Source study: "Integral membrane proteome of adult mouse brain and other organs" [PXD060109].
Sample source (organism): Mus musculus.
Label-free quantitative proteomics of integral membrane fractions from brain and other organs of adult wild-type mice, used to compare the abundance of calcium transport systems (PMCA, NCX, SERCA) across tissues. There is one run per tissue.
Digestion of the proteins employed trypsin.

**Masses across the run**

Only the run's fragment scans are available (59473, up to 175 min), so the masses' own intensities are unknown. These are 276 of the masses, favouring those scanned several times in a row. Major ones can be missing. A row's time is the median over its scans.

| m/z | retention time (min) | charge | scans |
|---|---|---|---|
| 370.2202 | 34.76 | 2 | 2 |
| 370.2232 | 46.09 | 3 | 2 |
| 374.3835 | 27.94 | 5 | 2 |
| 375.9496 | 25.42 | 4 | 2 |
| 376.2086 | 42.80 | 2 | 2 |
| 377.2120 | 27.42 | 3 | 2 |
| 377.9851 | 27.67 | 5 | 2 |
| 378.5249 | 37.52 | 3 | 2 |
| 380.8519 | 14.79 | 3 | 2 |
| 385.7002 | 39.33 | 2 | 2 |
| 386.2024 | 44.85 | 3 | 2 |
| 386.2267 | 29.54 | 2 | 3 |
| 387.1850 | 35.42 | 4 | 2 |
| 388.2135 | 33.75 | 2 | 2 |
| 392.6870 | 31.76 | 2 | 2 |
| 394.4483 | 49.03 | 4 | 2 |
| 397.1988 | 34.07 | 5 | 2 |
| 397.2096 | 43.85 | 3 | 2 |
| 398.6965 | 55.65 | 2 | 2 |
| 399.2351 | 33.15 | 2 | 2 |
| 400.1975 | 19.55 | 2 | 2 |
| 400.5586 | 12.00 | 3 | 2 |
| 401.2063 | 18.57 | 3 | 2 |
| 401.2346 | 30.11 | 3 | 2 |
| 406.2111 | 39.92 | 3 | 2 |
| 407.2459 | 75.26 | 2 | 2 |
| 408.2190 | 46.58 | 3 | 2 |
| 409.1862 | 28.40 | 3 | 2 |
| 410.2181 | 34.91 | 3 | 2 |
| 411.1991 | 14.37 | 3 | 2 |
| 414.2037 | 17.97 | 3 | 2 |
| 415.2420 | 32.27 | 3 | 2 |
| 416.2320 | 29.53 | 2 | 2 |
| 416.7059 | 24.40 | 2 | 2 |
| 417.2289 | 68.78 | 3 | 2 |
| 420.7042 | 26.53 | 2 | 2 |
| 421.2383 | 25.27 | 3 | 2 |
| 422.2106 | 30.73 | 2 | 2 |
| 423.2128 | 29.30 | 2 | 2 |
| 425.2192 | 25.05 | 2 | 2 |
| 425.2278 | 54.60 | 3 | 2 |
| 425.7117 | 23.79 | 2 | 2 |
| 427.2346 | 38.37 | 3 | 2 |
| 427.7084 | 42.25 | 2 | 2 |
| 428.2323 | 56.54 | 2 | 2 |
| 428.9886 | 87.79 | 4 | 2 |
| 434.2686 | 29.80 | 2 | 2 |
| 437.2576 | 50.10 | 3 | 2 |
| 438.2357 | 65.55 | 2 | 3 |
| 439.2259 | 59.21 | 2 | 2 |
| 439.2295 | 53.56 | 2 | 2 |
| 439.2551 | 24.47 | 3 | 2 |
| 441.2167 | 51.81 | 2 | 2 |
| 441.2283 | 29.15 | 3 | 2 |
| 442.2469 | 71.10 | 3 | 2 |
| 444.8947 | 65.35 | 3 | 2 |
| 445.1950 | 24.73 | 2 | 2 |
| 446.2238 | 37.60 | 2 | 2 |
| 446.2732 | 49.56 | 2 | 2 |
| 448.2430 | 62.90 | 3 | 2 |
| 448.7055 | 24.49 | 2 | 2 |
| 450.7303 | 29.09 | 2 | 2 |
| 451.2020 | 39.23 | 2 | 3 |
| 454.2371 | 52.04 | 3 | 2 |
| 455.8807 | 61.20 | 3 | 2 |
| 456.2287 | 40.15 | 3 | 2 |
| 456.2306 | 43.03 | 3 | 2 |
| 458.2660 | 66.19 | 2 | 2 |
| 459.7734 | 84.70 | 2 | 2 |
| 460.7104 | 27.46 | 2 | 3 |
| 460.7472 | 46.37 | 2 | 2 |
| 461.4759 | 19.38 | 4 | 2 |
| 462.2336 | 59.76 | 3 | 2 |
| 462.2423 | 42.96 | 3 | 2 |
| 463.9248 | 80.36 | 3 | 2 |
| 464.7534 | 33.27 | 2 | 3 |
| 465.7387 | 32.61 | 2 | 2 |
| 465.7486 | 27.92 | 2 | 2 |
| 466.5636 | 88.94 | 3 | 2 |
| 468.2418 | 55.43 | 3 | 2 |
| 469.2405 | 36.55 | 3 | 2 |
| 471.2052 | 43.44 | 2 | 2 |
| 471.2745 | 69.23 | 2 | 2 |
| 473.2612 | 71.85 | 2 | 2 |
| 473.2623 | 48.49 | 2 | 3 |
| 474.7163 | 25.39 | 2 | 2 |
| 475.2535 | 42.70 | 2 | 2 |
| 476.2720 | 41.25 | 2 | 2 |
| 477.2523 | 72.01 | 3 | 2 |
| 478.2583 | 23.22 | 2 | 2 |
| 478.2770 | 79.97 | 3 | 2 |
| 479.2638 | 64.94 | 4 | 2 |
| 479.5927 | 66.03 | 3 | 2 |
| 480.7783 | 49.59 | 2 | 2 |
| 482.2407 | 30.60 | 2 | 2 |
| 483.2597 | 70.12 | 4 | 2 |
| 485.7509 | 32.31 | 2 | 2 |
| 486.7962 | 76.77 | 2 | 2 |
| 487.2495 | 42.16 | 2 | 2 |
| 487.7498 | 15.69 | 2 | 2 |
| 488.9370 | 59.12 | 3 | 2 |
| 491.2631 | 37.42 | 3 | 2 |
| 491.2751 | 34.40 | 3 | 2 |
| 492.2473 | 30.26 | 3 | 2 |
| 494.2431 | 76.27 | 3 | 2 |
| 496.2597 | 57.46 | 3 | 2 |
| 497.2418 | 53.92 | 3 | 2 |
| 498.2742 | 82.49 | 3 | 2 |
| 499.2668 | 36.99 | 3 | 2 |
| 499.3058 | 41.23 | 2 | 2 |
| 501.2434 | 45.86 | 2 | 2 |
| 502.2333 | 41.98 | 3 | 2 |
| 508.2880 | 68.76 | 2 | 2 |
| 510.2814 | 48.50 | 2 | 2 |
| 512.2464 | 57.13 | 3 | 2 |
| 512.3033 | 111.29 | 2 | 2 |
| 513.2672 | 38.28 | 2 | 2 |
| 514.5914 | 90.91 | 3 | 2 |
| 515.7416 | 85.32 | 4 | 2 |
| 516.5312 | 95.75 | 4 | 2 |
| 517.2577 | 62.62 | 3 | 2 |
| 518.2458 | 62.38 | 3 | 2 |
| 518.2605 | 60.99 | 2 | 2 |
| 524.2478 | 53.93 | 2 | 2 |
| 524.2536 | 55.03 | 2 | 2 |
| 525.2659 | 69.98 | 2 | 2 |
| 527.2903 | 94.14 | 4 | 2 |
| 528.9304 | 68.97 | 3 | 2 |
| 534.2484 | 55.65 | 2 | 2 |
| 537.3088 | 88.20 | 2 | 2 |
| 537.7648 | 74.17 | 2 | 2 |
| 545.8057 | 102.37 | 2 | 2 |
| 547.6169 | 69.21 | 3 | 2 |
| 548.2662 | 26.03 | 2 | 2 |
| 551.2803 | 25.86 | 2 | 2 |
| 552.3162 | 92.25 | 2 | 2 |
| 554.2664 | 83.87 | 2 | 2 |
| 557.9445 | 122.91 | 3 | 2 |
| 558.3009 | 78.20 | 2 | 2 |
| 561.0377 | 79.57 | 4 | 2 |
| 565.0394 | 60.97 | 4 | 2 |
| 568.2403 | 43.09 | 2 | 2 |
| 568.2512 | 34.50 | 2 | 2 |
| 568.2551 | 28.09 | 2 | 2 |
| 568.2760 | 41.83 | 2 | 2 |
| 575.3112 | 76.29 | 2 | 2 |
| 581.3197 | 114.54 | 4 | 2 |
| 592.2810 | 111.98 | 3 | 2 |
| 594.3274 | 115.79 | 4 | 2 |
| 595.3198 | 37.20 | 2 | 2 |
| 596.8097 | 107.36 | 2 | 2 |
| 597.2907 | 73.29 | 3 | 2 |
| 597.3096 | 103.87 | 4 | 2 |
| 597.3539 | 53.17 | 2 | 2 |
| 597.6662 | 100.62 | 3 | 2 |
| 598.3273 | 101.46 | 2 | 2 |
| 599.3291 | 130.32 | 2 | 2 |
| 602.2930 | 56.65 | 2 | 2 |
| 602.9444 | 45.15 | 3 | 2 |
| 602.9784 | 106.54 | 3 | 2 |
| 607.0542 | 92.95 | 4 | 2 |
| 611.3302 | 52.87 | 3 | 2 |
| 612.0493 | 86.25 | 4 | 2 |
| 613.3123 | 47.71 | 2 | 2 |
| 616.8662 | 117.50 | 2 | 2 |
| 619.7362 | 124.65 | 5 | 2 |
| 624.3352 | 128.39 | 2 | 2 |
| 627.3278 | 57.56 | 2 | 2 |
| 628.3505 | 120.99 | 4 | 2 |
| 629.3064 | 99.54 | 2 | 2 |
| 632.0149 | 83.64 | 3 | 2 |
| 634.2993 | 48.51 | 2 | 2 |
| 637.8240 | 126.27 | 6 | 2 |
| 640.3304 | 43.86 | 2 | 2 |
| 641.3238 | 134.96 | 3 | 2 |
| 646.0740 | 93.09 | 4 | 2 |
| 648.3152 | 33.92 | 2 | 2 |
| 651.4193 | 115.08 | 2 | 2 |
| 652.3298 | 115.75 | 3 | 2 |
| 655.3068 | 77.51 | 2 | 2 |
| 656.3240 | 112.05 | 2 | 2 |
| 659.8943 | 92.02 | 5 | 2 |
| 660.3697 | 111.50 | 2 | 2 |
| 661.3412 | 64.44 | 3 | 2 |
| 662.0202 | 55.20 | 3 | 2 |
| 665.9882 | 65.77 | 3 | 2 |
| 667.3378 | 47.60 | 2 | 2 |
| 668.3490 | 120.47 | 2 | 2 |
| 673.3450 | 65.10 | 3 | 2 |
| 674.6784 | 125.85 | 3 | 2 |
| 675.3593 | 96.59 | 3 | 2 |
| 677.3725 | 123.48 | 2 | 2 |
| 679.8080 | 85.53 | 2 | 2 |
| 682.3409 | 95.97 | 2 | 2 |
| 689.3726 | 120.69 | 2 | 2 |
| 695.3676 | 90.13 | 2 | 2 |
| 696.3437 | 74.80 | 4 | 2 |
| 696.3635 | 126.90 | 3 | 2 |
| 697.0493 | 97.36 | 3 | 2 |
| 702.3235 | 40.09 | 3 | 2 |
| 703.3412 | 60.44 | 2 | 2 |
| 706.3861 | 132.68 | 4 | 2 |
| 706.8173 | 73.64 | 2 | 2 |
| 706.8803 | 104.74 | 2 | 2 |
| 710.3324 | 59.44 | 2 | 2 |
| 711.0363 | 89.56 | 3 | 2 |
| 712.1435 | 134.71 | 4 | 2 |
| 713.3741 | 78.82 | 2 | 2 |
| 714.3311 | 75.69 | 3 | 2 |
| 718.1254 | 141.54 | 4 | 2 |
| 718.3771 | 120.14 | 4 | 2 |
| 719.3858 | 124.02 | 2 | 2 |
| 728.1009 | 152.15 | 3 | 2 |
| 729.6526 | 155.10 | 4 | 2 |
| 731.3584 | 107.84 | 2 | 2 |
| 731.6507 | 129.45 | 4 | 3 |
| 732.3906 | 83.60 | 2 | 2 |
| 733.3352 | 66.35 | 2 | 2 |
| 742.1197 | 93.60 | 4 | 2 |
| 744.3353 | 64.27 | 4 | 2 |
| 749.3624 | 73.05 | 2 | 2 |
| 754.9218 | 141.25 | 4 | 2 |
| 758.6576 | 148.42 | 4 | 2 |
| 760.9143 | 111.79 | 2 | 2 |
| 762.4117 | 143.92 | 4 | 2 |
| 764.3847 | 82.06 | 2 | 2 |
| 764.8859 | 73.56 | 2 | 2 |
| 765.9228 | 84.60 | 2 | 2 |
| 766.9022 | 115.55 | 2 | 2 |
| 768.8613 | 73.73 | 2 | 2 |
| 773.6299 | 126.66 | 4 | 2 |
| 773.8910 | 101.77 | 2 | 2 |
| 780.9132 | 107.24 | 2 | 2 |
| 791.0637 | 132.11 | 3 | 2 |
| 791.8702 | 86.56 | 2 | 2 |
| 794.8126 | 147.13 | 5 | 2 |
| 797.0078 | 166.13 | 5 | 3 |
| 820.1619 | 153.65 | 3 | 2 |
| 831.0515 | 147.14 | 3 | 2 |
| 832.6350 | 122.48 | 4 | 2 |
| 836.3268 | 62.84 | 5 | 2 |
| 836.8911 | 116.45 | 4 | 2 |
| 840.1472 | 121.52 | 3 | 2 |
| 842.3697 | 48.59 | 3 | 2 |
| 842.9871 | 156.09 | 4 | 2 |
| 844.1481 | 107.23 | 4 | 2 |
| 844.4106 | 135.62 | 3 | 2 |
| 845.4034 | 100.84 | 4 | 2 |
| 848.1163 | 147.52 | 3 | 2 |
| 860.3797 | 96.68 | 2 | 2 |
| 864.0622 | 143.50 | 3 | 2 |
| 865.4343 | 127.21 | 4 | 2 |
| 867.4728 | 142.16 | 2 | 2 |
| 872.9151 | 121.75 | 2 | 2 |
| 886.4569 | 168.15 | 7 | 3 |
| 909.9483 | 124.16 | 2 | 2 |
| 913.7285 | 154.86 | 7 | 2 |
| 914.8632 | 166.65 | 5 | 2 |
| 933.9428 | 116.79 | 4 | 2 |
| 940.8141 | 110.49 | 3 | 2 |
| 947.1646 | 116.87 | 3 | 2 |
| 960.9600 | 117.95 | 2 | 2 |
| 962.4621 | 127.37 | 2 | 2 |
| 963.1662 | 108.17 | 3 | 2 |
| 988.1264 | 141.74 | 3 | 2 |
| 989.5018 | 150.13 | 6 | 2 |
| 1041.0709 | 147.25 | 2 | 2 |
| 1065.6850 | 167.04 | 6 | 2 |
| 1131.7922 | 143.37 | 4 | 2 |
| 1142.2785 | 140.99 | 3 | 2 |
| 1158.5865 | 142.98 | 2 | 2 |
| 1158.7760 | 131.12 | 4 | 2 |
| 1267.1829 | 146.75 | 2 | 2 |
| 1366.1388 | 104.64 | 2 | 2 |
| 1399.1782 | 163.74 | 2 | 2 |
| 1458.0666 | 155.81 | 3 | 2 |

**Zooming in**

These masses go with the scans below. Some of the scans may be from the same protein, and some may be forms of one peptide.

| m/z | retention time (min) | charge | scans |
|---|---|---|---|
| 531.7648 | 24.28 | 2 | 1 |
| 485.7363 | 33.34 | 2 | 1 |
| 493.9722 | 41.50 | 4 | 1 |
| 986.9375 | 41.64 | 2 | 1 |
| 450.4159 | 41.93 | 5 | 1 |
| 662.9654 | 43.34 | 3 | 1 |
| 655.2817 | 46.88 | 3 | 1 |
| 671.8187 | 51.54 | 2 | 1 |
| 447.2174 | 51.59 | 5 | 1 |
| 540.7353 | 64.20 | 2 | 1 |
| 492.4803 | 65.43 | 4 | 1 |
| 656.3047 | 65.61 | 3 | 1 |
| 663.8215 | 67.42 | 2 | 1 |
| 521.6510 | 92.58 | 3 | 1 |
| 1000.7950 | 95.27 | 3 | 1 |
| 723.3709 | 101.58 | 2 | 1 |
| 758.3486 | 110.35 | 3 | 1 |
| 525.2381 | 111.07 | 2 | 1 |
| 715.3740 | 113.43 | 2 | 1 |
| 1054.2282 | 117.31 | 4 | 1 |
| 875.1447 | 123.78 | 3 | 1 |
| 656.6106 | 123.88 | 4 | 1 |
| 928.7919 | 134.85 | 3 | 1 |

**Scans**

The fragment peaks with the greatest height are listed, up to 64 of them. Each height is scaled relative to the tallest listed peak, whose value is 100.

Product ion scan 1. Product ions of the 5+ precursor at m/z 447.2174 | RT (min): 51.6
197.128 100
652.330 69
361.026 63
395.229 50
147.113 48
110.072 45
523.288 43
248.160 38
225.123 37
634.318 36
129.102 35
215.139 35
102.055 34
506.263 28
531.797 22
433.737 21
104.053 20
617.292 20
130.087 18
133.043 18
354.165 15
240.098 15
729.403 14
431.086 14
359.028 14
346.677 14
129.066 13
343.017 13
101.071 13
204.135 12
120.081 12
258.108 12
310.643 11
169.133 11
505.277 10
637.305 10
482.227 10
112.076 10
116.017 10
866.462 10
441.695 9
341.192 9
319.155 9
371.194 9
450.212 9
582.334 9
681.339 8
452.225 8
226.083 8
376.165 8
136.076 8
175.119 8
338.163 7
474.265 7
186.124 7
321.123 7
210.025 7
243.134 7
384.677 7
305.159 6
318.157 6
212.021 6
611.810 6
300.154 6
Ion assignments: 147.113 [y1] | 110.072 [imm(H)] | 523.288 [y9-NH3++] | 129.102 [y1-H2O] | 531.797 [y9++] | 433.737 [y7++] | 104.053 [imm(M)] | 130.087 [y1-NH3] | 133.043 [imm(C(cam))] | 729.403 [y6] | 101.071 [imm(Q)] | 204.135 [y2] | 120.081 [imm(F)] | 310.643 [b6-NH3++] | 637.305 [b6] | 866.462 [y7] | 441.695 [b8++] | 341.192 [y3] | 319.155 [b6++] | 582.334 [y5] | 452.225 [b4] | 376.165 [b7-NH3++] | 186.124 [y2-H2O] | 384.677 [b7++] | 611.810 [y10++]
Candidate: HKADNAMNQC[Carbamidomethyl]PVHFIQHGK, near certain, 99%
Protein: Phospholipid-transporting ATPase IH (Atp11a, P98197)

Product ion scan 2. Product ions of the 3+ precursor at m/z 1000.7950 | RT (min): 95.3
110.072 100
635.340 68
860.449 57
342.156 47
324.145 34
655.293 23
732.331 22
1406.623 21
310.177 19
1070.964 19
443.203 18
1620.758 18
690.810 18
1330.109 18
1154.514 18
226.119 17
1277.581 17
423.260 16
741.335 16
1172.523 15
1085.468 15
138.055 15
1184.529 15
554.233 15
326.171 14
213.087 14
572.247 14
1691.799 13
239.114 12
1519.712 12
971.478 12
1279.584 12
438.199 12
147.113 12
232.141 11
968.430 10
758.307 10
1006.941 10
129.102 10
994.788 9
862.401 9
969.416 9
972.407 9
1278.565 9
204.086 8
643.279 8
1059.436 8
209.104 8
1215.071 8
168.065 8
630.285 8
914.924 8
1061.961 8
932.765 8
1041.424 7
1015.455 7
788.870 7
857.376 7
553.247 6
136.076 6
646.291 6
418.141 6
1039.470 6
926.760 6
Ion assignments: 110.072 [imm(H)] | 635.340 [y5] | 860.449 [y7] | 342.156 [b3] | 324.145 [b3-H2O] | 655.293 [b12++] | 732.331 [b14-H2O++] | 1406.623 [y11] | 310.177 [y2] | 1070.964 [b19++] | 443.203 [b4] | 1620.758 [y13] | 690.810 [b13++] | 1330.109 [y23++] | 1154.514 [b11-H2O] | 226.119 [int. QP] | 1277.581 [y10] | 423.260 [y3] | 741.335 [b14++] | 1172.523 [b11] | 554.233 [b5-H2O] | 326.171 [int. PDL] | 213.087 [int. PD] | 572.247 [b5] | 1691.799 [y14] | 239.114 [int. HT] | 1519.712 [y12] | 971.478 [y16++] | 1279.584 [y22++] | 438.199 [int. PQPD] | 147.113 [y1] | 758.307 [b7] | 1006.941 [b18++] | 129.102 [y1-H2O] | 994.788 [p-H2O+++] | 862.401 [b16++] | 972.407 [b9] | 643.279 [b6] | 1059.436 [b10] | 209.104 [int. HA] | 1215.071 [y21++] | 630.285 [y10-H2O++] | 914.924 [y15++] | 1061.961 [b19-H2O++] | 932.765 [y24+++] | 1041.424 [b10-H2O] | 788.870 [b15-H2O++] | 857.376 [b8] | 136.076 [imm(Y)] | 646.291 [b12-H2O++] | 418.141 [int. C[Carbamidomethyl]EQ]
Candidate: GFHTEADVDSLHATIEC[Carbamidomethyl]EQPQPDLYK, near certain, 99%
Protein: Phospholipid-transporting ATPase IH (Atp11a, P98197)

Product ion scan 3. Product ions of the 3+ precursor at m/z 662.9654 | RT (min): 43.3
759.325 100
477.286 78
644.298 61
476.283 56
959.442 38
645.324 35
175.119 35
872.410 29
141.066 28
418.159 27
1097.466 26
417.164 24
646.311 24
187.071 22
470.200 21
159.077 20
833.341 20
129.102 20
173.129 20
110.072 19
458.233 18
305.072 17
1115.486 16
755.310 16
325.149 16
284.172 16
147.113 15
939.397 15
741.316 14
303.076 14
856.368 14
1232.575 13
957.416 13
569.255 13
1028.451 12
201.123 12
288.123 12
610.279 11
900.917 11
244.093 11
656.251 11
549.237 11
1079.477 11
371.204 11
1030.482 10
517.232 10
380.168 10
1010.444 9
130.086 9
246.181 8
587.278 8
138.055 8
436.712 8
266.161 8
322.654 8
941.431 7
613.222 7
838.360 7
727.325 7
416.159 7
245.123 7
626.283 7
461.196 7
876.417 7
Ion assignments: 759.325 [y7] | 644.298 [y6] | 959.442 [y9] | 872.410 [y8] | 1097.466 [b11-H2O] | 187.071 [b2] | 470.200 [b9-H2O++] | 159.077 [a2] | 129.102 [y1-H2O] | 173.129 [int. VT-CO] | 110.072 [imm(H)] | 458.233 [y4] | 1115.486 [b11] | 755.310 [b7] | 284.172 [y2] | 147.113 [y1] | 939.397 [b9-H2O] | 741.316 [y7-H2O] | 856.368 [b8] | 1232.575 [y12] | 957.416 [b9] | 1028.451 [b10] | 201.123 [int. VT] | 900.917 [y17++] | 244.093 [b3] | 656.251 [b6] | 549.237 [b11-H2O++] | 371.204 [y3] | 1030.482 [y10] | 380.168 [y7++] | 1010.444 [b10-H2O] | 130.086 [y1-NH3] | 587.278 [y5] | 436.712 [y8++] | 266.161 [y2-H2O] | 322.654 [y6++] | 941.431 [y9-H2O] | 838.360 [b8-H2O] | 727.325 [a7] | 626.283 [y6-H2O]
Candidate: ADGTC[Propionamide]HVTTASLDGESSHK, likely, 70%
Protein: Phospholipid-transporting ATPase IH (Atp11a, P98197), if the peptide is right

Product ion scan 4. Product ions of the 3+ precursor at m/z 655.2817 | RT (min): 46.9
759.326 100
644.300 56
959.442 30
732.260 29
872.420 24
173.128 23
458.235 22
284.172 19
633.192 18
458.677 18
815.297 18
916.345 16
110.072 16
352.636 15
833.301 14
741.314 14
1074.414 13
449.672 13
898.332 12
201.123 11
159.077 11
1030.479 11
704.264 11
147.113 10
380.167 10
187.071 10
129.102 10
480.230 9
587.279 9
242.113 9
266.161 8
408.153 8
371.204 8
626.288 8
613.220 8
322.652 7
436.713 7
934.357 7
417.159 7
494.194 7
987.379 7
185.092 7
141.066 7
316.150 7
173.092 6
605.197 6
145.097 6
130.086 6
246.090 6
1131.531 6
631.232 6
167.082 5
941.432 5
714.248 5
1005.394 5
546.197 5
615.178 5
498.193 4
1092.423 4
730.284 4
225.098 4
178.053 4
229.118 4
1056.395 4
Ion assignments: 759.326 [y7] | 644.300 [y6] | 959.442 [y9] | 732.260 [b7] | 173.128 [int. VT-CO] | 458.235 [y4] | 284.172 [y2] | 633.192 [b6] | 458.677 [b9-H2O++] | 815.297 [b8-H2O] | 916.345 [b9-H2O] | 110.072 [imm(H)] | 833.301 [b8] | 741.314 [y7-H2O] | 1074.414 [b11-H2O] | 201.123 [int. VT] | 159.077 [a2] | 1030.479 [y10] | 704.264 [a7] | 147.113 [y1] | 380.167 [y7++] | 187.071 [b2] | 129.102 [y1-H2O] | 480.230 [y9++] | 587.279 [y5] | 266.161 [y2-H2O] | 408.153 [b8-H2O++] | 371.204 [y3] | 626.288 [y6-H2O] | 322.652 [y6++] | 436.713 [y8++] | 934.357 [b9] | 417.159 [b8++] | 494.194 [b10-H2O++] | 987.379 [b10-H2O] | 316.150 [int. SLD] | 173.092 [int. TA] | 605.197 [a6] | 145.097 [int. TA-CO] | 130.086 [y1-NH3] | 1131.531 [y11] | 941.432 [y9-H2O] | 714.248 [b7-H2O] | 1005.394 [b10] | 615.178 [b6-H2O] | 1092.423 [b11] | 225.098 [int. SH] | 229.118 [int. LD]
Candidate: ADGTC[Trioxidation]HVTTASLDGESSHK, very likely, 85%
Protein: Phospholipid-transporting ATPase IH (Atp11a, P98197)

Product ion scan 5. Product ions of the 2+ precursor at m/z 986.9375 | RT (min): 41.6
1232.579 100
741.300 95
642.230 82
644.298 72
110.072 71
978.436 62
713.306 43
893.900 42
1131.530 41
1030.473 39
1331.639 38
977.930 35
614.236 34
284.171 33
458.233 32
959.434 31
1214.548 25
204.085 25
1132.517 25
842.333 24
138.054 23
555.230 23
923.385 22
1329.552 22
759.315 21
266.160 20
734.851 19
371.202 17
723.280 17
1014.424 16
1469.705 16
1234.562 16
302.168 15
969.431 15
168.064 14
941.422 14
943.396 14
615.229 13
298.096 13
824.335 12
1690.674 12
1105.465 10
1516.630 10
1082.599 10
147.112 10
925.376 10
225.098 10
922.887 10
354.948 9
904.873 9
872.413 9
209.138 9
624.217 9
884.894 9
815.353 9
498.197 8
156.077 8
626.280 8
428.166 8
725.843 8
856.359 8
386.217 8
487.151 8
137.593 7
Against scan 4, this peptide measures about 9.04 Da heavier. Recurring here: scan 4's y2, y3, y4, y6, y7, y9, y10 and y11. Shifted by that mass: scan 4's b6 to 642.230, b7 to 741.300, b8 to 842.333, b9 to 943.396, b10 to 1014.424.
Ion assignments: 1232.579 [y12] | 741.300 [b7] | 642.230 [b6] | 644.298 [y6] | 110.072 [imm(H)] | 978.436 [p-NH3++] | 893.900 [y17++] | 1131.530 [y11] | 1030.473 [y10] | 1331.639 [y13] | 977.930 [p-H2O++] | 614.236 [a6] | 284.171 [y2] | 458.233 [y4] | 959.434 [y9] | 1214.548 [b12] | 842.333 [b8] | 1329.552 [b13] | 759.315 [y7] | 266.160 [y2-H2O] | 734.851 [y14++] | 371.202 [y3] | 723.280 [b7-H2O] | 1014.424 [b10] | 302.168 [int. VTT] | 941.422 [y9-H2O] | 943.396 [b9] | 298.096 [int. C[Carbamidomethyl]H] | 824.335 [b8-H2O] | 147.112 [y1] | 925.376 [b9-H2O] | 225.098 [int. SH] | 904.873 [b18-H2O++] | 872.413 [y8] | 624.217 [b6-H2O] | 884.894 [y17-H2O++] | 626.280 [y6-H2O] | 725.843 [y14-H2O++]
Candidate: ADGTC[Carbamidomethyl]HVTTASLDGESSHK, near certain, 99%
Protein: Phospholipid-transporting ATPase IH (Atp11a, P98197)

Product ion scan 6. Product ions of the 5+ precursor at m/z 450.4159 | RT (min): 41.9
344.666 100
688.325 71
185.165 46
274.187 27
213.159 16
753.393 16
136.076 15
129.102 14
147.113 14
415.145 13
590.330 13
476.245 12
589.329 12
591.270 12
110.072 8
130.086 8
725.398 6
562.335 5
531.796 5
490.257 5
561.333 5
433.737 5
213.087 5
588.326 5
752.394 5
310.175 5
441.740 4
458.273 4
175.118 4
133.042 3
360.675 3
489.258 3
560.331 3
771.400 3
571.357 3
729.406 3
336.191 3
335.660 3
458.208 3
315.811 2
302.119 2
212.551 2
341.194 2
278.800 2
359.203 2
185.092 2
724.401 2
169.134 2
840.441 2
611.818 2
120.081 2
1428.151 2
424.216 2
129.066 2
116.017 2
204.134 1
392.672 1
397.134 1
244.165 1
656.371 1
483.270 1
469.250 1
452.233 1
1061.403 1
Relative to scan 1, this peptide measures about 15.99 Da heavier. Shared peaks include that scan's y1, y2, y3, y6, y7++, y9++ and y10++. Moved by the same mass, divided by the ion's charge: scan 1's b7++ to 392.672.
Ion assignments: 129.102 [y1-H2O] | 147.113 [y1] | 110.072 [imm(H)] | 130.086 [y1-NH3] | 531.796 [y9++] | 433.737 [y7++] | 133.042 [imm(C(cam))] | 729.406 [y6] | 341.194 [y3] | 611.818 [y10++] | 120.081 [imm(F)] | 204.134 [y2] | 392.672 [b7++] | 483.270 [y8++] | 469.250 [y4]
Candidate: HKADNAM[Oxidation]NQC[Carbamidomethyl]PVHFIQHGK, very likely, 90%
Protein: Phospholipid-transporting ATPase IH (Atp11a, P98197)

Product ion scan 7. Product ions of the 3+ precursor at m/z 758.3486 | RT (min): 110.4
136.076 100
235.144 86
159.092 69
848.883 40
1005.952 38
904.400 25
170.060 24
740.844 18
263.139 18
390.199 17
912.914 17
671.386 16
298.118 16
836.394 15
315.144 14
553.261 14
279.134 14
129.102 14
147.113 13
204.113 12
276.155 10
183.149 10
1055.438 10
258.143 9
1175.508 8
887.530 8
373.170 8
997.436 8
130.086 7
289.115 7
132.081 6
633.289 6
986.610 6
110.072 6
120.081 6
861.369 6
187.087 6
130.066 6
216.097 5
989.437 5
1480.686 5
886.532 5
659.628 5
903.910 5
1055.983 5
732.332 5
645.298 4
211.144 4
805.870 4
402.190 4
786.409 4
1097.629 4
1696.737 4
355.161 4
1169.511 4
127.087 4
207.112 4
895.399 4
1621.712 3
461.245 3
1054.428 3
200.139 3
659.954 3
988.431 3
Ion assignments: 136.076 [imm(Y)] | 235.144 [a2] | 159.092 [imm(W)] | 848.883 [y13++] | 1005.952 [y15++] | 904.400 [y14-NH3++] | 740.844 [y11++] | 263.139 [b2] | 390.199 [y3] | 912.914 [y14++] | 836.394 [y6] | 315.144 [int. WQ] | 553.261 [y4] | 129.102 [y1-H2O] | 147.113 [y1] | 276.155 [y2] | 258.143 [y2-H2O] | 373.170 [y3-NH3] | 997.436 [y15-NH3++] | 130.086 [y1-NH3] | 120.081 [imm(F)] | 187.087 [y3-NH3++] | 130.066 [y2-NH3++] | 216.097 [int. QS] | 1480.686 [y11] | 903.910 [y14-H2O++] | 732.332 [y11-NH3++] | 645.298 [int. PFRDE]
Candidate: YVWQSEPFRDEPWYNEK, near certain, 99%
Protein: Phospholipid-transporting ATPase IH (Atp11a, P98197)

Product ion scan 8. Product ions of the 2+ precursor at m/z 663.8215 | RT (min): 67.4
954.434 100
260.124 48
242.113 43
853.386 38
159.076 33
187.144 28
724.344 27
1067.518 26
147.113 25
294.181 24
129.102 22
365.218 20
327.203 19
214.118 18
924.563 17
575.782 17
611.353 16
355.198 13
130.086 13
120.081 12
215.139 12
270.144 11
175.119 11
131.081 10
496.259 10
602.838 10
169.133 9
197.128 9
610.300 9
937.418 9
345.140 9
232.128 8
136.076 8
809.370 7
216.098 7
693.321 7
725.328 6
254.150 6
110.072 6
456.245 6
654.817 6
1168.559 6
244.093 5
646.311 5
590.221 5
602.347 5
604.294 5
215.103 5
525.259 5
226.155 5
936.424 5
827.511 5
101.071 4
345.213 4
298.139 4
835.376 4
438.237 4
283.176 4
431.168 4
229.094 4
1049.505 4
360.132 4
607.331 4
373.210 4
Ion assignments: 954.434 [y8] | 260.124 [b3] | 242.113 [b3-H2O] | 853.386 [y7] | 159.076 [b2] | 187.144 [int. TL-CO] | 724.344 [y6] | 1067.518 [y9] | 147.113 [y1] | 294.181 [y2] | 129.102 [y1-H2O] | 365.218 [y3] | 575.782 [y10-H2O++] | 355.198 [b4-H2O] | 130.086 [y1-NH3] | 120.081 [imm(F)] | 215.139 [int. TL] | 131.081 [a2] | 496.259 [y4] | 197.128 [int. TL-H2O] | 610.300 [y5] | 345.140 [int. TEN] | 232.128 [a3] | 216.098 [int. EN-CO] | 456.245 [b5-H2O] | 654.817 [p-H2O++] | 1168.559 [y10] | 244.093 [int. EN] | 604.294 [y11-H2O++] | 525.259 [y9-H2O++] | 936.424 [y8-H2O] | 345.213 [a4] | 835.376 [y7-H2O] | 431.168 [int. NNMA] | 229.094 [int. NN] | 1049.505 [y9-H2O] | 360.132 [int. NNM] | 373.210 [b4]
Candidate: TGTLTENNMAFK, near certain, 99%
Protein: Phospholipid-transporting ATPase IH (Atp11a, P98197)

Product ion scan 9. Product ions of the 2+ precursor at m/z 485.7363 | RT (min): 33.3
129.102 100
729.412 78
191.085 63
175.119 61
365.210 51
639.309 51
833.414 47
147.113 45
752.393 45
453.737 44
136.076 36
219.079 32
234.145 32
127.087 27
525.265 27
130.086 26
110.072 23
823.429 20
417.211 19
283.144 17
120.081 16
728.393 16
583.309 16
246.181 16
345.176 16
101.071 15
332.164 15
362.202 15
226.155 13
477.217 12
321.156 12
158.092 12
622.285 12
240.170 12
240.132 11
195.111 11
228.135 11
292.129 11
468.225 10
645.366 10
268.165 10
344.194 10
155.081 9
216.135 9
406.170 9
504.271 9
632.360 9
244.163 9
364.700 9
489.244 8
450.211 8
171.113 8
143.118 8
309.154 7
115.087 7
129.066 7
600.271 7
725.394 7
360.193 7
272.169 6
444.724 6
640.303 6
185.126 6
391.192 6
Ion assignments: 129.102 [y1-H2O] | 191.085 [a2] | 639.309 [y5] | 147.113 [y1] | 752.393 [y6] | 453.737 [p-CH4SO++] | 136.076 [imm(Y)] | 219.079 [b2] | 234.145 [y2] | 525.265 [y4] | 130.086 [y1-NH3] | 823.429 [y7] | 345.176 [y3-NH3] | 101.071 [imm(Q)] | 332.164 [b3] | 362.202 [y3] | 622.285 [y5-NH3] | 268.165 [b3-CH4SO] | 344.194 [y3-H2O] | 155.081 [b2-CH4SO] | 216.135 [y2-H2O] | 406.170 [int. NYQ]
Candidate: M[Oxidation]ALNYQSK, near certain, 99%
Protein: Phospholipid-transporting ATPase IH (Atp11a, P98197)

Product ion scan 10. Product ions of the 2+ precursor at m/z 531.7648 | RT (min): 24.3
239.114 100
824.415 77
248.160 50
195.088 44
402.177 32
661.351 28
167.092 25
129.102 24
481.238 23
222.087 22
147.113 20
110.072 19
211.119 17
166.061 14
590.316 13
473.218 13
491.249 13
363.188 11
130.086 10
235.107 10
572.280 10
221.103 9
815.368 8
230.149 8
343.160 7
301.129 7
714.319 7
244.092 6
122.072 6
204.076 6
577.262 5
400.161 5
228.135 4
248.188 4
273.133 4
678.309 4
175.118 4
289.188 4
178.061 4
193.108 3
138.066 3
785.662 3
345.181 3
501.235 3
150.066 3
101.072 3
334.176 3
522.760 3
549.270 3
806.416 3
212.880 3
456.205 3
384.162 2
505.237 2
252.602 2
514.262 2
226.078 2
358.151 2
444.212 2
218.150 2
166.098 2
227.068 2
Ion assignments: 239.114 [b2] | 824.415 [y7] | 248.160 [y2] | 402.177 [b3] | 661.351 [y6] | 129.102 [y1-H2O] | 481.238 [y8++] | 147.113 [y1] | 110.072 [imm(H)] | 211.119 [a2] | 590.316 [y5] | 473.218 [b4] | 491.249 [y4] | 363.188 [y3] | 130.086 [y1-NH3] | 235.107 [int. YA] | 572.280 [b5] | 221.103 [b2-H2O] | 815.368 [b7] | 230.149 [y2-H2O] | 343.160 [int. VQD] | 301.129 [int. HY] | 244.092 [int. QD] | 228.135 [int. VQ] | 273.133 [int. HY-CO] | 101.072 [imm(Q)] | 334.176 [int. YAV] | 522.760 [p-H2O++] | 444.212 [int. VQDT]
Candidate: THYAVQDTK, near certain, 99%
Protein: Phospholipid-transporting ATPase IH (Atp11a, P98197)

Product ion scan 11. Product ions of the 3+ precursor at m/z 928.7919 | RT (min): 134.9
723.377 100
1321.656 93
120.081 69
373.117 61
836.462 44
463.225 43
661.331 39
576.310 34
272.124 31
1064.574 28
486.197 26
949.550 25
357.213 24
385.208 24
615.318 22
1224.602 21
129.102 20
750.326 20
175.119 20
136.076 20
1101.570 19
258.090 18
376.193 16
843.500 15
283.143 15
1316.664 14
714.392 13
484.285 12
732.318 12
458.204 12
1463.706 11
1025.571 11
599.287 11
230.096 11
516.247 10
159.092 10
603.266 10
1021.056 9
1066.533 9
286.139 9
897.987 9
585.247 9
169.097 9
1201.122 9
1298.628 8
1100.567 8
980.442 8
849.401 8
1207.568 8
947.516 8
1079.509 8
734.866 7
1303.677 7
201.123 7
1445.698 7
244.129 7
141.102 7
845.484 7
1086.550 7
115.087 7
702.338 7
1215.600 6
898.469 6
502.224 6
Ion assignments: 723.377 [y6] | 1321.656 [y11] | 120.081 [imm(F)] | 373.117 [int. PC[Carbamidomethyl]D] | 836.462 [y7] | 463.225 [y4] | 661.331 [y11++] | 576.310 [y5] | 272.124 [b3] | 1064.574 [y9] | 949.550 [y8] | 357.213 [a4] | 385.208 [b4] | 615.318 [b6] | 1224.602 [y10] | 129.102 [a2] | 175.119 [y1] | 258.090 [int. PC[Carbamidomethyl]] | 376.193 [y3] | 714.392 [b7] | 1463.706 [b13] | 599.287 [int. PC[Carbamidomethyl]DLI] | 230.096 [int. PC[Carbamidomethyl]-CO] | 286.139 [int. GDI] | 1298.628 [b12-H2O] | 1207.568 [y10-NH3] | 734.866 [y12++] | 201.123 [int. LS] | 1445.698 [b13-H2O] | 244.129 [a3] | 1086.550 [b10] | 1215.600 [b11]
Candidate: VGDIVMVKEDETFPC[Carbamidomethyl]DLIFLSSNR, near certain, 99%
Protein: Phospholipid-transporting ATPase IH (Atp11a, P98197)

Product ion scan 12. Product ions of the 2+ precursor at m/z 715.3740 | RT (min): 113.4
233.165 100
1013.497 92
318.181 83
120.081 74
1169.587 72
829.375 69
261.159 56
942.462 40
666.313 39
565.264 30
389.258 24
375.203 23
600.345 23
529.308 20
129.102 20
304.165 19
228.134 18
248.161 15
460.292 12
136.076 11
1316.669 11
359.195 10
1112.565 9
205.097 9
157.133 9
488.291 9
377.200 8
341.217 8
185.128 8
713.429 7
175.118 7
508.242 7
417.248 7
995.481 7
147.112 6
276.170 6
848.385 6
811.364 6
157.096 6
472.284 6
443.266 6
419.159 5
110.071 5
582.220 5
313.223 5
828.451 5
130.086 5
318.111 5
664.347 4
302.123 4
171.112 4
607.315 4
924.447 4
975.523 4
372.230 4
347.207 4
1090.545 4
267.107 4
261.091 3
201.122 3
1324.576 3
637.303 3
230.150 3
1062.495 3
Ion assignments: 233.165 [a2] | 1013.497 [y9] | 318.181 [b3] | 120.081 [imm(F)] | 1169.587 [y11] | 829.375 [y7] | 261.159 [b2] | 942.462 [y8] | 666.313 [y6] | 565.264 [y5] | 389.258 [a4] | 375.203 [int. FGVA] | 129.102 [y1-H2O] | 304.165 [int. FGV] | 228.134 [int. GVA] | 248.161 [y2] | 460.292 [a5] | 136.076 [imm(Y)] | 1316.669 [y12] | 359.195 [y3-H2O] | 1112.565 [y10] | 205.097 [int. FG] | 157.133 [int. AI-CO] | 488.291 [b5] | 377.200 [y3] | 341.217 [int. GVAI] | 185.128 [int. AI] | 508.242 [y4] | 417.248 [b4] | 995.481 [y9-H2O] | 147.112 [y1] | 811.364 [y7-H2O] | 157.096 [int. GV] | 419.159 [int. TGME] | 130.086 [y1-NH3] | 318.111 [int. GME] | 171.112 [int. VA] | 924.447 [y8-H2O] | 261.091 [int. ME] | 230.150 [y2-H2O]
Candidate: IFGVAIYTGMETK, near certain, 99%
Protein: Phospholipid-transporting ATPase IH (Atp11a, P98197)

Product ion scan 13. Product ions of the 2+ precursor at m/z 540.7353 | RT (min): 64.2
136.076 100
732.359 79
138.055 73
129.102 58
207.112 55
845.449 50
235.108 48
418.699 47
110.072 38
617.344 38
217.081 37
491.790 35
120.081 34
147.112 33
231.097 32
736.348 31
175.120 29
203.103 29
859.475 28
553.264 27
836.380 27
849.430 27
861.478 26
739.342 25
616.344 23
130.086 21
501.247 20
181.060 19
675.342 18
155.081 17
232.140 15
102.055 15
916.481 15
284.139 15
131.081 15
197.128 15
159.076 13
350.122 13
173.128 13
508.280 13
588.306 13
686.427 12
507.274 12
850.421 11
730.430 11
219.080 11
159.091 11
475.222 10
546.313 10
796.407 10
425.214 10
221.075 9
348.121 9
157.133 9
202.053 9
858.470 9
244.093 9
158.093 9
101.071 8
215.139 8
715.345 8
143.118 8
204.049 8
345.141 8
Against scan 7, the neutral mass is about 1192.57 Da lighter. Shared peaks include that scan's y1, y4 and y6.
Ion assignments: 136.076 [imm(Y)] | 129.102 [y1-H2O] | 418.699 [y6++] | 217.081 [a2] | 147.112 [y1] | 553.264 [y4] | 836.380 [y6] | 739.342 [y5] | 130.086 [y1-NH3] | 102.055 [imm(E)] | 159.091 [imm(W)]
Candidate: DEPWYNEK, near certain, 98%
Protein: Phospholipid-transporting ATPase IH (Atp11a, P98197)

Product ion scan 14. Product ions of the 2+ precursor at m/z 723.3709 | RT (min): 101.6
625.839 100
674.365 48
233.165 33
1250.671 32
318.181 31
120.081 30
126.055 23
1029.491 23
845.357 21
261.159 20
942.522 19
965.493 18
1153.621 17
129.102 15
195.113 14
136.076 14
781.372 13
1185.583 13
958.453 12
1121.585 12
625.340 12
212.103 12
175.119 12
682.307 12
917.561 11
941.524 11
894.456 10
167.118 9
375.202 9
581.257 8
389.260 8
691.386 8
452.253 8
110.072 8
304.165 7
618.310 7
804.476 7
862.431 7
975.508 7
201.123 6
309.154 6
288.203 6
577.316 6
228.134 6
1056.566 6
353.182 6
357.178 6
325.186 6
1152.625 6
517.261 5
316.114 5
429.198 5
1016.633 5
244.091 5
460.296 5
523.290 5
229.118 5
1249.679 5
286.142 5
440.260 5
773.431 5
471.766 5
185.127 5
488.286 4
Against scan 12, this peptide measures about 15.99 Da heavier. Recurring here: scan 12's b2, b3 and b5. Moved by the same mass: that scan's y5 to 581.257, y6 to 682.307, y8 to 958.453, y9 to 1029.491, y11 to 1185.583.
Ion assignments: 233.165 [a2] | 318.181 [b3] | 120.081 [imm(F)] | 1029.491 [y9] | 261.159 [b2] | 965.493 [y9-CH4SO] | 129.102 [y1-H2O] | 136.076 [imm(Y)] | 781.372 [y7-CH4SO] | 1185.583 [y11] | 958.453 [y8] | 1121.585 [y11-CH4SO] | 682.307 [y6] | 894.456 [y8-CH4SO] | 375.202 [int. FGVA] | 581.257 [y5] | 304.165 [int. FGV] | 618.310 [y6-CH4SO] | 228.134 [int. GVA] | 517.261 [y5-CH4SO] | 488.286 [b5]
Candidate: IFGVAIYTGM[Oxidation]ETK, near certain, 99%
Protein: Phospholipid-transporting ATPase IH (Atp11a, P98197)

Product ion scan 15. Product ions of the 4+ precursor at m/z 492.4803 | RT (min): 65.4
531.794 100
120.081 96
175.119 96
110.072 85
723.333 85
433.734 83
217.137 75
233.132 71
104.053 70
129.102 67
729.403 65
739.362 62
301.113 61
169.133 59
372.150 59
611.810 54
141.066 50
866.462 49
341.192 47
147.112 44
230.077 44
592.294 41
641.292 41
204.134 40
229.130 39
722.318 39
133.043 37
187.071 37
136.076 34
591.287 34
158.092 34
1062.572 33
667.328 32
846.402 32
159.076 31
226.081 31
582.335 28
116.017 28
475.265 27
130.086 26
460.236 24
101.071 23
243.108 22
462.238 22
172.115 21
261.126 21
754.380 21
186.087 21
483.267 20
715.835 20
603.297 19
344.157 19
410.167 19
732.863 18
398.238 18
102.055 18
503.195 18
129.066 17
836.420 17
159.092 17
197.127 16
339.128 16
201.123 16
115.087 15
Relative to scan 1, the neutral mass is about 265.16 Da lighter. Recurring here: that scan's y2, y3, y5, y6, y7, y7++, y9++ and y10++. Moved by the same mass: scan 1's b4 to 187.071 (b2 here), b6 to 372.150 (b4 here).
Ion assignments: 531.794 [y9++] | 120.081 [imm(F)] | 110.072 [imm(H)] | 433.734 [y7++] | 104.053 [imm(M)] | 129.102 [y1-H2O] | 729.403 [y6] | 301.113 [b3] | 169.133 [int. PV-CO] | 372.150 [b4] | 611.810 [y10++] | 866.462 [y7] | 341.192 [y3] | 147.112 [y1] | 230.077 [int. DN] | 204.134 [y2] | 133.043 [imm(C(cam))] | 187.071 [b2] | 158.092 [int. NA-CO] | 1062.572 [y9] | 667.328 [y11-NH3++] | 159.076 [a2] | 582.335 [y5] | 130.086 [y1-NH3] | 101.071 [imm(Q)] | 243.108 [int. NQ] | 186.087 [int. NA] | 483.267 [y8++] | 603.297 [y10-NH3++] | 344.157 [a4] | 732.863 [y12++] | 503.195 [b5] | 197.127 [int. PV]
Candidate: ADNAMNQC[Carbamidomethyl]PVHFIQHGK, near certain, 99%
Protein: Phospholipid-transporting ATPase IH (Atp11a, P98197)

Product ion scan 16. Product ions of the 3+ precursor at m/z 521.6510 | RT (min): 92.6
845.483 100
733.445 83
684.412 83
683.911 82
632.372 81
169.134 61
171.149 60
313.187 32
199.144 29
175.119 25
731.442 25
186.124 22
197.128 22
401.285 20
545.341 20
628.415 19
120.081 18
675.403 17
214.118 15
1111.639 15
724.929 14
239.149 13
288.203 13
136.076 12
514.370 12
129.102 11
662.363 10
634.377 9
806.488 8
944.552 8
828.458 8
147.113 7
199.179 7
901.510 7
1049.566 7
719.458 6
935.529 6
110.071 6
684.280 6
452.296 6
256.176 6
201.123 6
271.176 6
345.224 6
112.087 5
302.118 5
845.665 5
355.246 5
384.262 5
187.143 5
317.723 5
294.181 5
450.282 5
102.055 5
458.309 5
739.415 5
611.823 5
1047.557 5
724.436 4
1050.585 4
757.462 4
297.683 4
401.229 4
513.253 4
Ion assignments: 733.445 [y13++] | 684.412 [y12++ iso1] | 683.911 [y12++] | 169.134 [a2] | 171.149 [int. VV-CO] | 199.144 [int. VV] | 175.119 [y1] | 197.128 [b2] | 401.285 [y3] | 628.415 [y5] | 675.403 [y12-NH3++] | 1111.639 [y10] | 724.929 [y13-NH3++] | 288.203 [y2] | 514.370 [y4] | 634.377 [y11++] | 806.488 [b8] | 901.510 [y8] | 1049.566 [b10] | 719.458 [b7] | 935.529 [b9] | 452.296 [b4] | 256.176 [int. VR] | 271.176 [y2-NH3] | 112.087 [imm(R-NH3)] | 355.246 [int. VVR] | 384.262 [y3-NH3] | 102.055 [imm(E)] | 724.436 [y13-H2O++] | 757.462 [y6]
Candidate: PVVRPLGSENLLLR, near certain, 99%
Protein: Phospholipid-transporting ATPase IH (Atp11a, P98197)

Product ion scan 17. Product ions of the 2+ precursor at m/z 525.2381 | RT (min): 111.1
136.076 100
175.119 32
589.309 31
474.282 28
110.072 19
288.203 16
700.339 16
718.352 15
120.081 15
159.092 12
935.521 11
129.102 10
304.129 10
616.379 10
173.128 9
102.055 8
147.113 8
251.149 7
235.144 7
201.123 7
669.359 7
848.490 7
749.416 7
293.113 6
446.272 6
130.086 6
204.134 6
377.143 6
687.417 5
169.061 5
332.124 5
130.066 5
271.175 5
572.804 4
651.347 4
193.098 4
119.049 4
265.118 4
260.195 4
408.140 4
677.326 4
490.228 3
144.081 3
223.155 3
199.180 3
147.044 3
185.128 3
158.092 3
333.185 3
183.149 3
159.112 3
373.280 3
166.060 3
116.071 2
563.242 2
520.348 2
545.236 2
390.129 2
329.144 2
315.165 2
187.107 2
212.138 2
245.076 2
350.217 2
Ion assignments: 136.076 [imm(Y)] | 175.119 [y1] | 589.309 [y4] | 474.282 [y3] | 288.203 [y2] | 700.339 [y5-H2O] | 718.352 [y5] | 159.092 [imm(W)] | 304.129 [a3] | 102.055 [imm(E)] | 293.113 [int. YE] | 169.061 [b2] | 332.124 [b3] | 271.175 [y2-NH3] | 265.118 [int. YE-CO] | 408.140 [int. YED] | 158.092 [y1-NH3] | 390.129 [int. YED-H2O] | 245.076 [int. ED]
Candidate: [Gln->pyro-Glu]-QGYEDWLR, near certain, 99%
Protein: Phospholipid-transporting ATPase IH (Atp11a, P98197) (or a close relative)
Further peaks fit a co-eluting peptide: ISVNDFIIK [z=2] - 147.113 [y1] | 201.123 [b2] | 260.195 [y2] | 373.280 [y3] | 520.348 [y4] | 749.416 [y6] | 848.490 [y7] | 935.521 [y8]

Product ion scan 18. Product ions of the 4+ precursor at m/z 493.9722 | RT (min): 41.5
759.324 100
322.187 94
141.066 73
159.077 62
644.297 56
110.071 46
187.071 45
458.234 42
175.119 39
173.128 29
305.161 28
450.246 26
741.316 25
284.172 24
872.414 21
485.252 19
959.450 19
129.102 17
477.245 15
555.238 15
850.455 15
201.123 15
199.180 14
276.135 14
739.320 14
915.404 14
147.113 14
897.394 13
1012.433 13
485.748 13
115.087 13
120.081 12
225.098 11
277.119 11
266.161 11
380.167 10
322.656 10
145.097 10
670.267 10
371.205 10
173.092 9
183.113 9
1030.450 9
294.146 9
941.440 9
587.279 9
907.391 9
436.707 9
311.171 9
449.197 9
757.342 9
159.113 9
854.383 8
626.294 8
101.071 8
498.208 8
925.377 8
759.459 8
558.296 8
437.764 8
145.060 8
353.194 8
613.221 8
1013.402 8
The same neutral mass as scan 5, at another charge and at about the same time. Recurring here: scan 5's y1, y2, y3, y4, y6, y7, y8 and y9.
Ion assignments: 759.324 [y7] | 159.077 [a2] | 644.297 [y6] | 110.071 [imm(H)] | 187.071 [b2] | 458.234 [y4] | 173.128 [int. VT-CO] | 741.316 [y7-H2O] | 284.172 [y2] | 872.414 [y8] | 959.450 [y9] | 129.102 [y1-H2O] | 201.123 [int. VT] | 147.113 [y1] | 225.098 [int. SH] | 266.161 [y2-H2O] | 380.167 [y7++] | 322.656 [y6++] | 145.097 [int. TA-CO] | 371.205 [y3] | 173.092 [int. TA] | 183.113 [int. VT-H2O] | 294.146 [y5++] | 941.440 [y9-H2O] | 587.279 [y5] | 436.707 [y8++] | 626.294 [y6-H2O] | 925.377 [b9-H2O] | 353.194 [y3-H2O]
Candidate: ADGTC[Carbamidomethyl]HVTTASLDGESSHK, near certain, 99%
Protein: Phospholipid-transporting ATPase IH (Atp11a, P98197)

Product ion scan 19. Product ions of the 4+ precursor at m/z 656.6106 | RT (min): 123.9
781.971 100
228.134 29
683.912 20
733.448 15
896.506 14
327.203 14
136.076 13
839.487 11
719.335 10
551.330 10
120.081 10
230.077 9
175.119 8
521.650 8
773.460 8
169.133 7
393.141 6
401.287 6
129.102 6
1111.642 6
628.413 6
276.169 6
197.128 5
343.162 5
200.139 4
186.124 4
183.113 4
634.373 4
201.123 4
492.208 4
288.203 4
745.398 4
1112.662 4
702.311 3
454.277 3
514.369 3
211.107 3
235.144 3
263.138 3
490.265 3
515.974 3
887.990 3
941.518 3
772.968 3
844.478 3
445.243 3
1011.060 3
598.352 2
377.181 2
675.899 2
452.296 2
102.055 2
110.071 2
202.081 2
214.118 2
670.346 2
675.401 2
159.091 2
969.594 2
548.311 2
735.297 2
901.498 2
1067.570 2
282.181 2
Compared with scan 16, this peptide measures about 1060.48 Da heavier. The peaks in common include scan 16's y2, y3, y4, y5, y10, y11++, y12++ and y13++.
Ion assignments: 781.971 [y14++] | 228.134 [b2] | 683.912 [y12++] | 733.448 [y13++] | 896.506 [y16++] | 327.203 [b3] | 136.076 [imm(Y)] | 839.487 [y15++] | 719.335 [b6] | 230.077 [int. ND] | 175.119 [y1] | 521.650 [y14+++] | 773.460 [y14-NH3++] | 169.133 [int. PV-CO] | 393.141 [int. YND] | 401.287 [y3] | 1111.642 [y10] | 628.413 [y5] | 197.128 [int. PV] | 343.162 [int. NDL] | 200.139 [a2] | 186.124 [int. NV-CO] | 634.373 [y11++] | 492.208 [int. VYND] | 288.203 [y2] | 702.311 [b6-NH3] | 514.369 [y4] | 211.107 [b2-NH3] | 235.144 [int. VY-CO] | 263.138 [int. VY] | 490.265 [b4] | 887.990 [y16-NH3++] | 772.968 [y14-H2O++] | 844.478 [y7] | 377.181 [int. NVY] | 675.899 [y12-NH3++ iso1] | 452.296 [int. PVVR] | 102.055 [imm(E)] | 202.081 [int. ND-CO] | 214.118 [int. NV] | 675.401 [y12-NH3++]
Candidate: INVYNDLNDPVVRPLGSENLLLR, near certain, 99%
Protein: Phospholipid-transporting ATPase IH (Atp11a, P98197)

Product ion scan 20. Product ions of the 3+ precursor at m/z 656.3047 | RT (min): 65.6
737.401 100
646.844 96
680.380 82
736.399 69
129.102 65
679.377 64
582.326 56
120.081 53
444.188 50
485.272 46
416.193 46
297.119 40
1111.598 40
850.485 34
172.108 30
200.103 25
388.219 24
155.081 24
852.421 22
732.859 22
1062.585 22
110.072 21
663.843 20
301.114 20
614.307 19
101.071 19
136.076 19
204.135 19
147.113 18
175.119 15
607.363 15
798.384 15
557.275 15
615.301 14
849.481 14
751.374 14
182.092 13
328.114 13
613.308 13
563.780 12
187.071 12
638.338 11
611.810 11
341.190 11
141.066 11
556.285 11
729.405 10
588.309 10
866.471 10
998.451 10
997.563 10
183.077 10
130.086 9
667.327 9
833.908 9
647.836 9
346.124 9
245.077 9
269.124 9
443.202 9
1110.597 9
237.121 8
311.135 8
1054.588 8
Same neutral mass as scan 15, in a different charge state and at about the same time. Recurring here: that scan's y1, y2, y3, y6, y7, y9, y10++ and y12++.
Ion assignments: 129.102 [y1-H2O] | 120.081 [imm(F)] | 732.859 [y12++] | 1062.585 [y9] | 110.072 [imm(H)] | 301.114 [b3] | 101.071 [imm(Q)] | 204.135 [y2] | 147.113 [y1] | 798.384 [y13++] | 187.071 [b2] | 611.810 [y10++] | 341.190 [y3] | 729.405 [y6] | 866.471 [y7] | 130.086 [y1-NH3] | 667.327 [y11-NH3++] | 833.908 [y14++]
Candidate: ADNAMNQC[Carbamidomethyl]PVHFIQHGK, near certain, 99%
Protein: Phospholipid-transporting ATPase IH (Atp11a, P98197)
Further peaks fit a co-eluting peptide: QAGGFLGPPPPSGK [z=2] - 200.103 [b2] | 388.219 [y4] | 485.272 [y5] | 582.326 [y6] | 679.377 [y7] | 736.399 [y8] | 849.481 [y9] | 1110.597 [y12]

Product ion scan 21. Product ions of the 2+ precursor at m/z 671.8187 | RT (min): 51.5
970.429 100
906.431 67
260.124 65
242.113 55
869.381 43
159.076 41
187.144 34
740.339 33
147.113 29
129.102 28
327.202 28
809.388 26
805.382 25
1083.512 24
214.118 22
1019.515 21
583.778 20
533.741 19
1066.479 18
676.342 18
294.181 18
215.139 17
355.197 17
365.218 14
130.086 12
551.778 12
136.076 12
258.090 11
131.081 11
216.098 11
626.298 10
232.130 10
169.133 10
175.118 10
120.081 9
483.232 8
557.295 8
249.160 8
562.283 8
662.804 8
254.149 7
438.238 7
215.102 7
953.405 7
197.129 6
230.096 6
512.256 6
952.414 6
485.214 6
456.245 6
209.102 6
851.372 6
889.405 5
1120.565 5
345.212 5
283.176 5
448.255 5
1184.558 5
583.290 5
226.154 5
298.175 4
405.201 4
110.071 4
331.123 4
Compared with scan 8, this peptide measures about 15.99 Da heavier. Shared peaks include that scan's b2, b3, y1, y2 and y3. Shifted by that mass: scan 8's y4 to 512.256, y5 to 626.298, y6 to 740.339, y7 to 869.381, y8 to 970.429.
Ion assignments: 970.429 [y8] | 906.431 [y8-CH4SO] | 260.124 [b3] | 242.113 [b3-H2O] | 869.381 [y7] | 159.076 [b2] | 187.144 [int. TL-CO] | 740.339 [y6] | 147.113 [y1] | 129.102 [y1-H2O] | 805.382 [y7-CH4SO] | 1083.512 [y9] | 1019.515 [y9-CH4SO] | 583.778 [y10-H2O++] | 1066.479 [y9-NH3] | 676.342 [y6-CH4SO] | 294.181 [y2] | 215.139 [int. TL] | 355.197 [b4-H2O] | 365.218 [y3] | 130.086 [y1-NH3] | 131.081 [a2] | 626.298 [y5] | 232.130 [a3] | 120.081 [imm(F)] | 953.405 [y8-NH3] | 197.129 [int. TL-H2O] | 512.256 [y4] | 952.414 [y8-H2O] | 456.245 [b5-H2O] | 851.372 [y7-H2O] | 1120.565 [y10-CH4SO] | 448.255 [y4-CH4SO] | 1184.558 [y10]
Candidate: TGTLTENNM[Oxidation]AFK, near certain, 99%
Protein: Phospholipid-transporting ATPase IH (Atp11a, P98197)

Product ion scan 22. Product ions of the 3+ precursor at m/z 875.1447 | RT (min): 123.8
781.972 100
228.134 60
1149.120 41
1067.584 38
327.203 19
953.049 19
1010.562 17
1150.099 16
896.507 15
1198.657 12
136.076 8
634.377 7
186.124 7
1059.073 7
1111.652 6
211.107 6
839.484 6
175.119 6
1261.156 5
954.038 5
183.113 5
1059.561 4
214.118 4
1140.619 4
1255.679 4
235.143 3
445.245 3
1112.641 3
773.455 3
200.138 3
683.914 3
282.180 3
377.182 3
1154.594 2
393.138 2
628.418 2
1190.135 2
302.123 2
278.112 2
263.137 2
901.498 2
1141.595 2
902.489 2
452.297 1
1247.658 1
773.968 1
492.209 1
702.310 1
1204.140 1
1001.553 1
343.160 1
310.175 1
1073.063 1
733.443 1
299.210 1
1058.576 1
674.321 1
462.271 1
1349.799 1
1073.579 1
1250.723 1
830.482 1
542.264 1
The same neutral mass as scan 19, in a different charge state and at about the same time. The peaks in common include scan 19's y5, y10, y11++, y12++, y13++, y14++, y15++ and y16++.
Ion assignments: 781.972 [y14++] | 228.134 [b2] | 1149.120 [y20++] | 1067.584 [y19++] | 327.203 [b3] | 953.049 [y17++] | 1010.562 [y18++] | 896.507 [y16++] | 1198.657 [y21++] | 136.076 [imm(Y)] | 634.377 [y11++] | 186.124 [int. NV-CO] | 1059.073 [y19-NH3++] | 1111.652 [y10] | 211.107 [b2-NH3] | 839.484 [y15++] | 175.119 [y1] | 214.118 [int. NV] | 1255.679 [y22++] | 235.143 [int. VY-CO] | 773.455 [y14-NH3++] | 200.138 [a2] | 683.914 [y12++] | 377.182 [int. NVY] | 393.138 [int. YND] | 628.418 [y5] | 1190.135 [y21-NH3++] | 278.112 [int. YN] | 263.137 [int. VY] | 452.297 [int. PVVR] | 492.209 [int. VYND] | 702.310 [b6-NH3] | 1001.553 [y18-H2O++] | 343.160 [int. NDL] | 310.175 [b3-NH3] | 733.443 [y13++] | 299.210 [a3] | 1058.576 [y19-H2O++] | 1349.799 [y12-NH3] | 1250.723 [y11-NH3] | 830.482 [y15-H2O++]
Candidate: INVYNDLNDPVVRPLGSENLLLR, near certain, 99%
Protein: Phospholipid-transporting ATPase IH (Atp11a, P98197)

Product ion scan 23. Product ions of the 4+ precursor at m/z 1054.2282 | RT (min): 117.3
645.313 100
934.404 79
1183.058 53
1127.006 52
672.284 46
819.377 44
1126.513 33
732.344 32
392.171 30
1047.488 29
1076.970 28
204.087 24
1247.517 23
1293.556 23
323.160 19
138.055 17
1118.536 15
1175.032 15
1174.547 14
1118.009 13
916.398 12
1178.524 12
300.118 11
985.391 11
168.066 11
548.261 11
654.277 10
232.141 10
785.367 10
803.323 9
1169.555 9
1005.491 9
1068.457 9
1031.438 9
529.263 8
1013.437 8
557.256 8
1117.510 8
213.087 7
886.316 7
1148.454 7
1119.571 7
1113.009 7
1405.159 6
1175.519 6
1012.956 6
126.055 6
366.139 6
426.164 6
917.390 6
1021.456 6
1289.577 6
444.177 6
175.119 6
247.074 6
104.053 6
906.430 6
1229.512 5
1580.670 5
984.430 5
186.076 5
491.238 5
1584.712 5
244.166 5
Ion assignments: 645.313 [y6] | 934.404 [y9] | 1127.006 [b19++ iso1] | 819.377 [y8] | 1126.513 [b19++] | 732.344 [y7] | 392.171 [y3] | 1047.488 [y10] | 1076.970 [b18++] | 1247.517 [b10] | 1293.556 [y12] | 323.160 [y6++] | 1118.009 [b19-H2O++ iso1] | 916.398 [y9-H2O] | 1178.524 [y11] | 300.118 [int. PDS] | 985.391 [b8] | 548.261 [y5] | 232.141 [y2] | 1068.457 [b18-NH3++] | 557.256 [int. PDSSGI] | 1117.510 [b19-H2O++] | 213.087 [int. PD] | 886.316 [b7] | 1148.454 [b9] | 175.119 [y1] | 247.074 [int. DM] | 104.053 [imm(M)] | 1229.512 [b10-H2O] | 984.430 [b16++] | 491.238 [y4]
Candidate: EC[Carbamidomethyl]C[Carbamidomethyl]IEGHVYVPHVIC[Carbamidomethyl]NGQVLPDSSGIDMIDSSPGVC[Carbamidomethyl]GR, near certain, 99%
Protein: Phospholipid-transporting ATPase IH (Atp11a, P98197)

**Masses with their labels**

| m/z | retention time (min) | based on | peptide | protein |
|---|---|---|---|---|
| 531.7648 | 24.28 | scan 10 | THYAVQDTK | Atp11a |
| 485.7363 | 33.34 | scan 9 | M[Oxidation]ALNYQSK | Atp11a |
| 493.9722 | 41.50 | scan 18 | ADGTC[Carbamidomethyl]HVTTASLDGESSHK | Atp11a |
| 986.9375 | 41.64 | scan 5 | ADGTC[Carbamidomethyl]HVTTASLDGESSHK | Atp11a |
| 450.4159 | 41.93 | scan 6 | HKADNAM[Oxidation]NQC[Carbamidomethyl]PVHFIQHGK | Atp11a |
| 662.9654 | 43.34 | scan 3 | ADGTC[Propionamide]HVTTASLDGESSHK (uncertain) | Atp11a, if the peptide is right |
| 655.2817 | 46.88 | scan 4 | ADGTC[Trioxidation]HVTTASLDGESSHK | Atp11a |
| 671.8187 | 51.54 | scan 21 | TGTLTENNM[Oxidation]AFK | Atp11a |
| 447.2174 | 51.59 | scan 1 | HKADNAMNQC[Carbamidomethyl]PVHFIQHGK | Atp11a |
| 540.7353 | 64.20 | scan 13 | DEPWYNEK | Atp11a |
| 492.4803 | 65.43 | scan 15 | ADNAMNQC[Carbamidomethyl]PVHFIQHGK | Atp11a |
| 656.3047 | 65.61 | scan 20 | ADNAMNQC[Carbamidomethyl]PVHFIQHGK | Atp11a |
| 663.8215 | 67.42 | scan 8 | TGTLTENNMAFK | Atp11a |
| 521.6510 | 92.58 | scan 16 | PVVRPLGSENLLLR | Atp11a |
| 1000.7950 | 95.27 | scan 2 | GFHTEADVDSLHATIEC[Carbamidomethyl]EQPQPDLYK | Atp11a |
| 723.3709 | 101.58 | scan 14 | IFGVAIYTGM[Oxidation]ETK | Atp11a |
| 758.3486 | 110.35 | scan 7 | YVWQSEPFRDEPWYNEK | Atp11a |
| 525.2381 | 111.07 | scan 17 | [Gln->pyro-Glu]-QGYEDWLR | Atp11a (or a close relative) |
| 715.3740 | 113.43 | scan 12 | IFGVAIYTGMETK | Atp11a |
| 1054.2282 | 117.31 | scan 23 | EC[Carbamidomethyl]C[Carbamidomethyl]IEGHVYVPHVIC[Carbamidomethyl]NGQVLPDSSGIDMIDSSPGVC[Carbamidomethyl]GR | Atp11a |
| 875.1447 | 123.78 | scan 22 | INVYNDLNDPVVRPLGSENLLLR | Atp11a |
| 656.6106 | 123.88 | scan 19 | INVYNDLNDPVVRPLGSENLLLR | Atp11a |
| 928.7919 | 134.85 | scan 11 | VGDIVMVKEDETFPC[Carbamidomethyl]DLIFLSSNR | Atp11a |

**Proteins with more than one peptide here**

- Scans 1, 2, 4, 5, 6, 7, 8, 9, 10, 11, 12, 13, 14, 15, 16, 17, 18, 19, 20, 21, 22 and 23: 15 peptides of Phospholipid-transporting ATPase IH (Atp11a, P98197). These scans cover residues 111-137, 148-225, 230-252, 262-282, 316-332 and 416-465 of its 1187 residues. 1 of the peptides could also come from a close relative. Scan 3 may belong here too.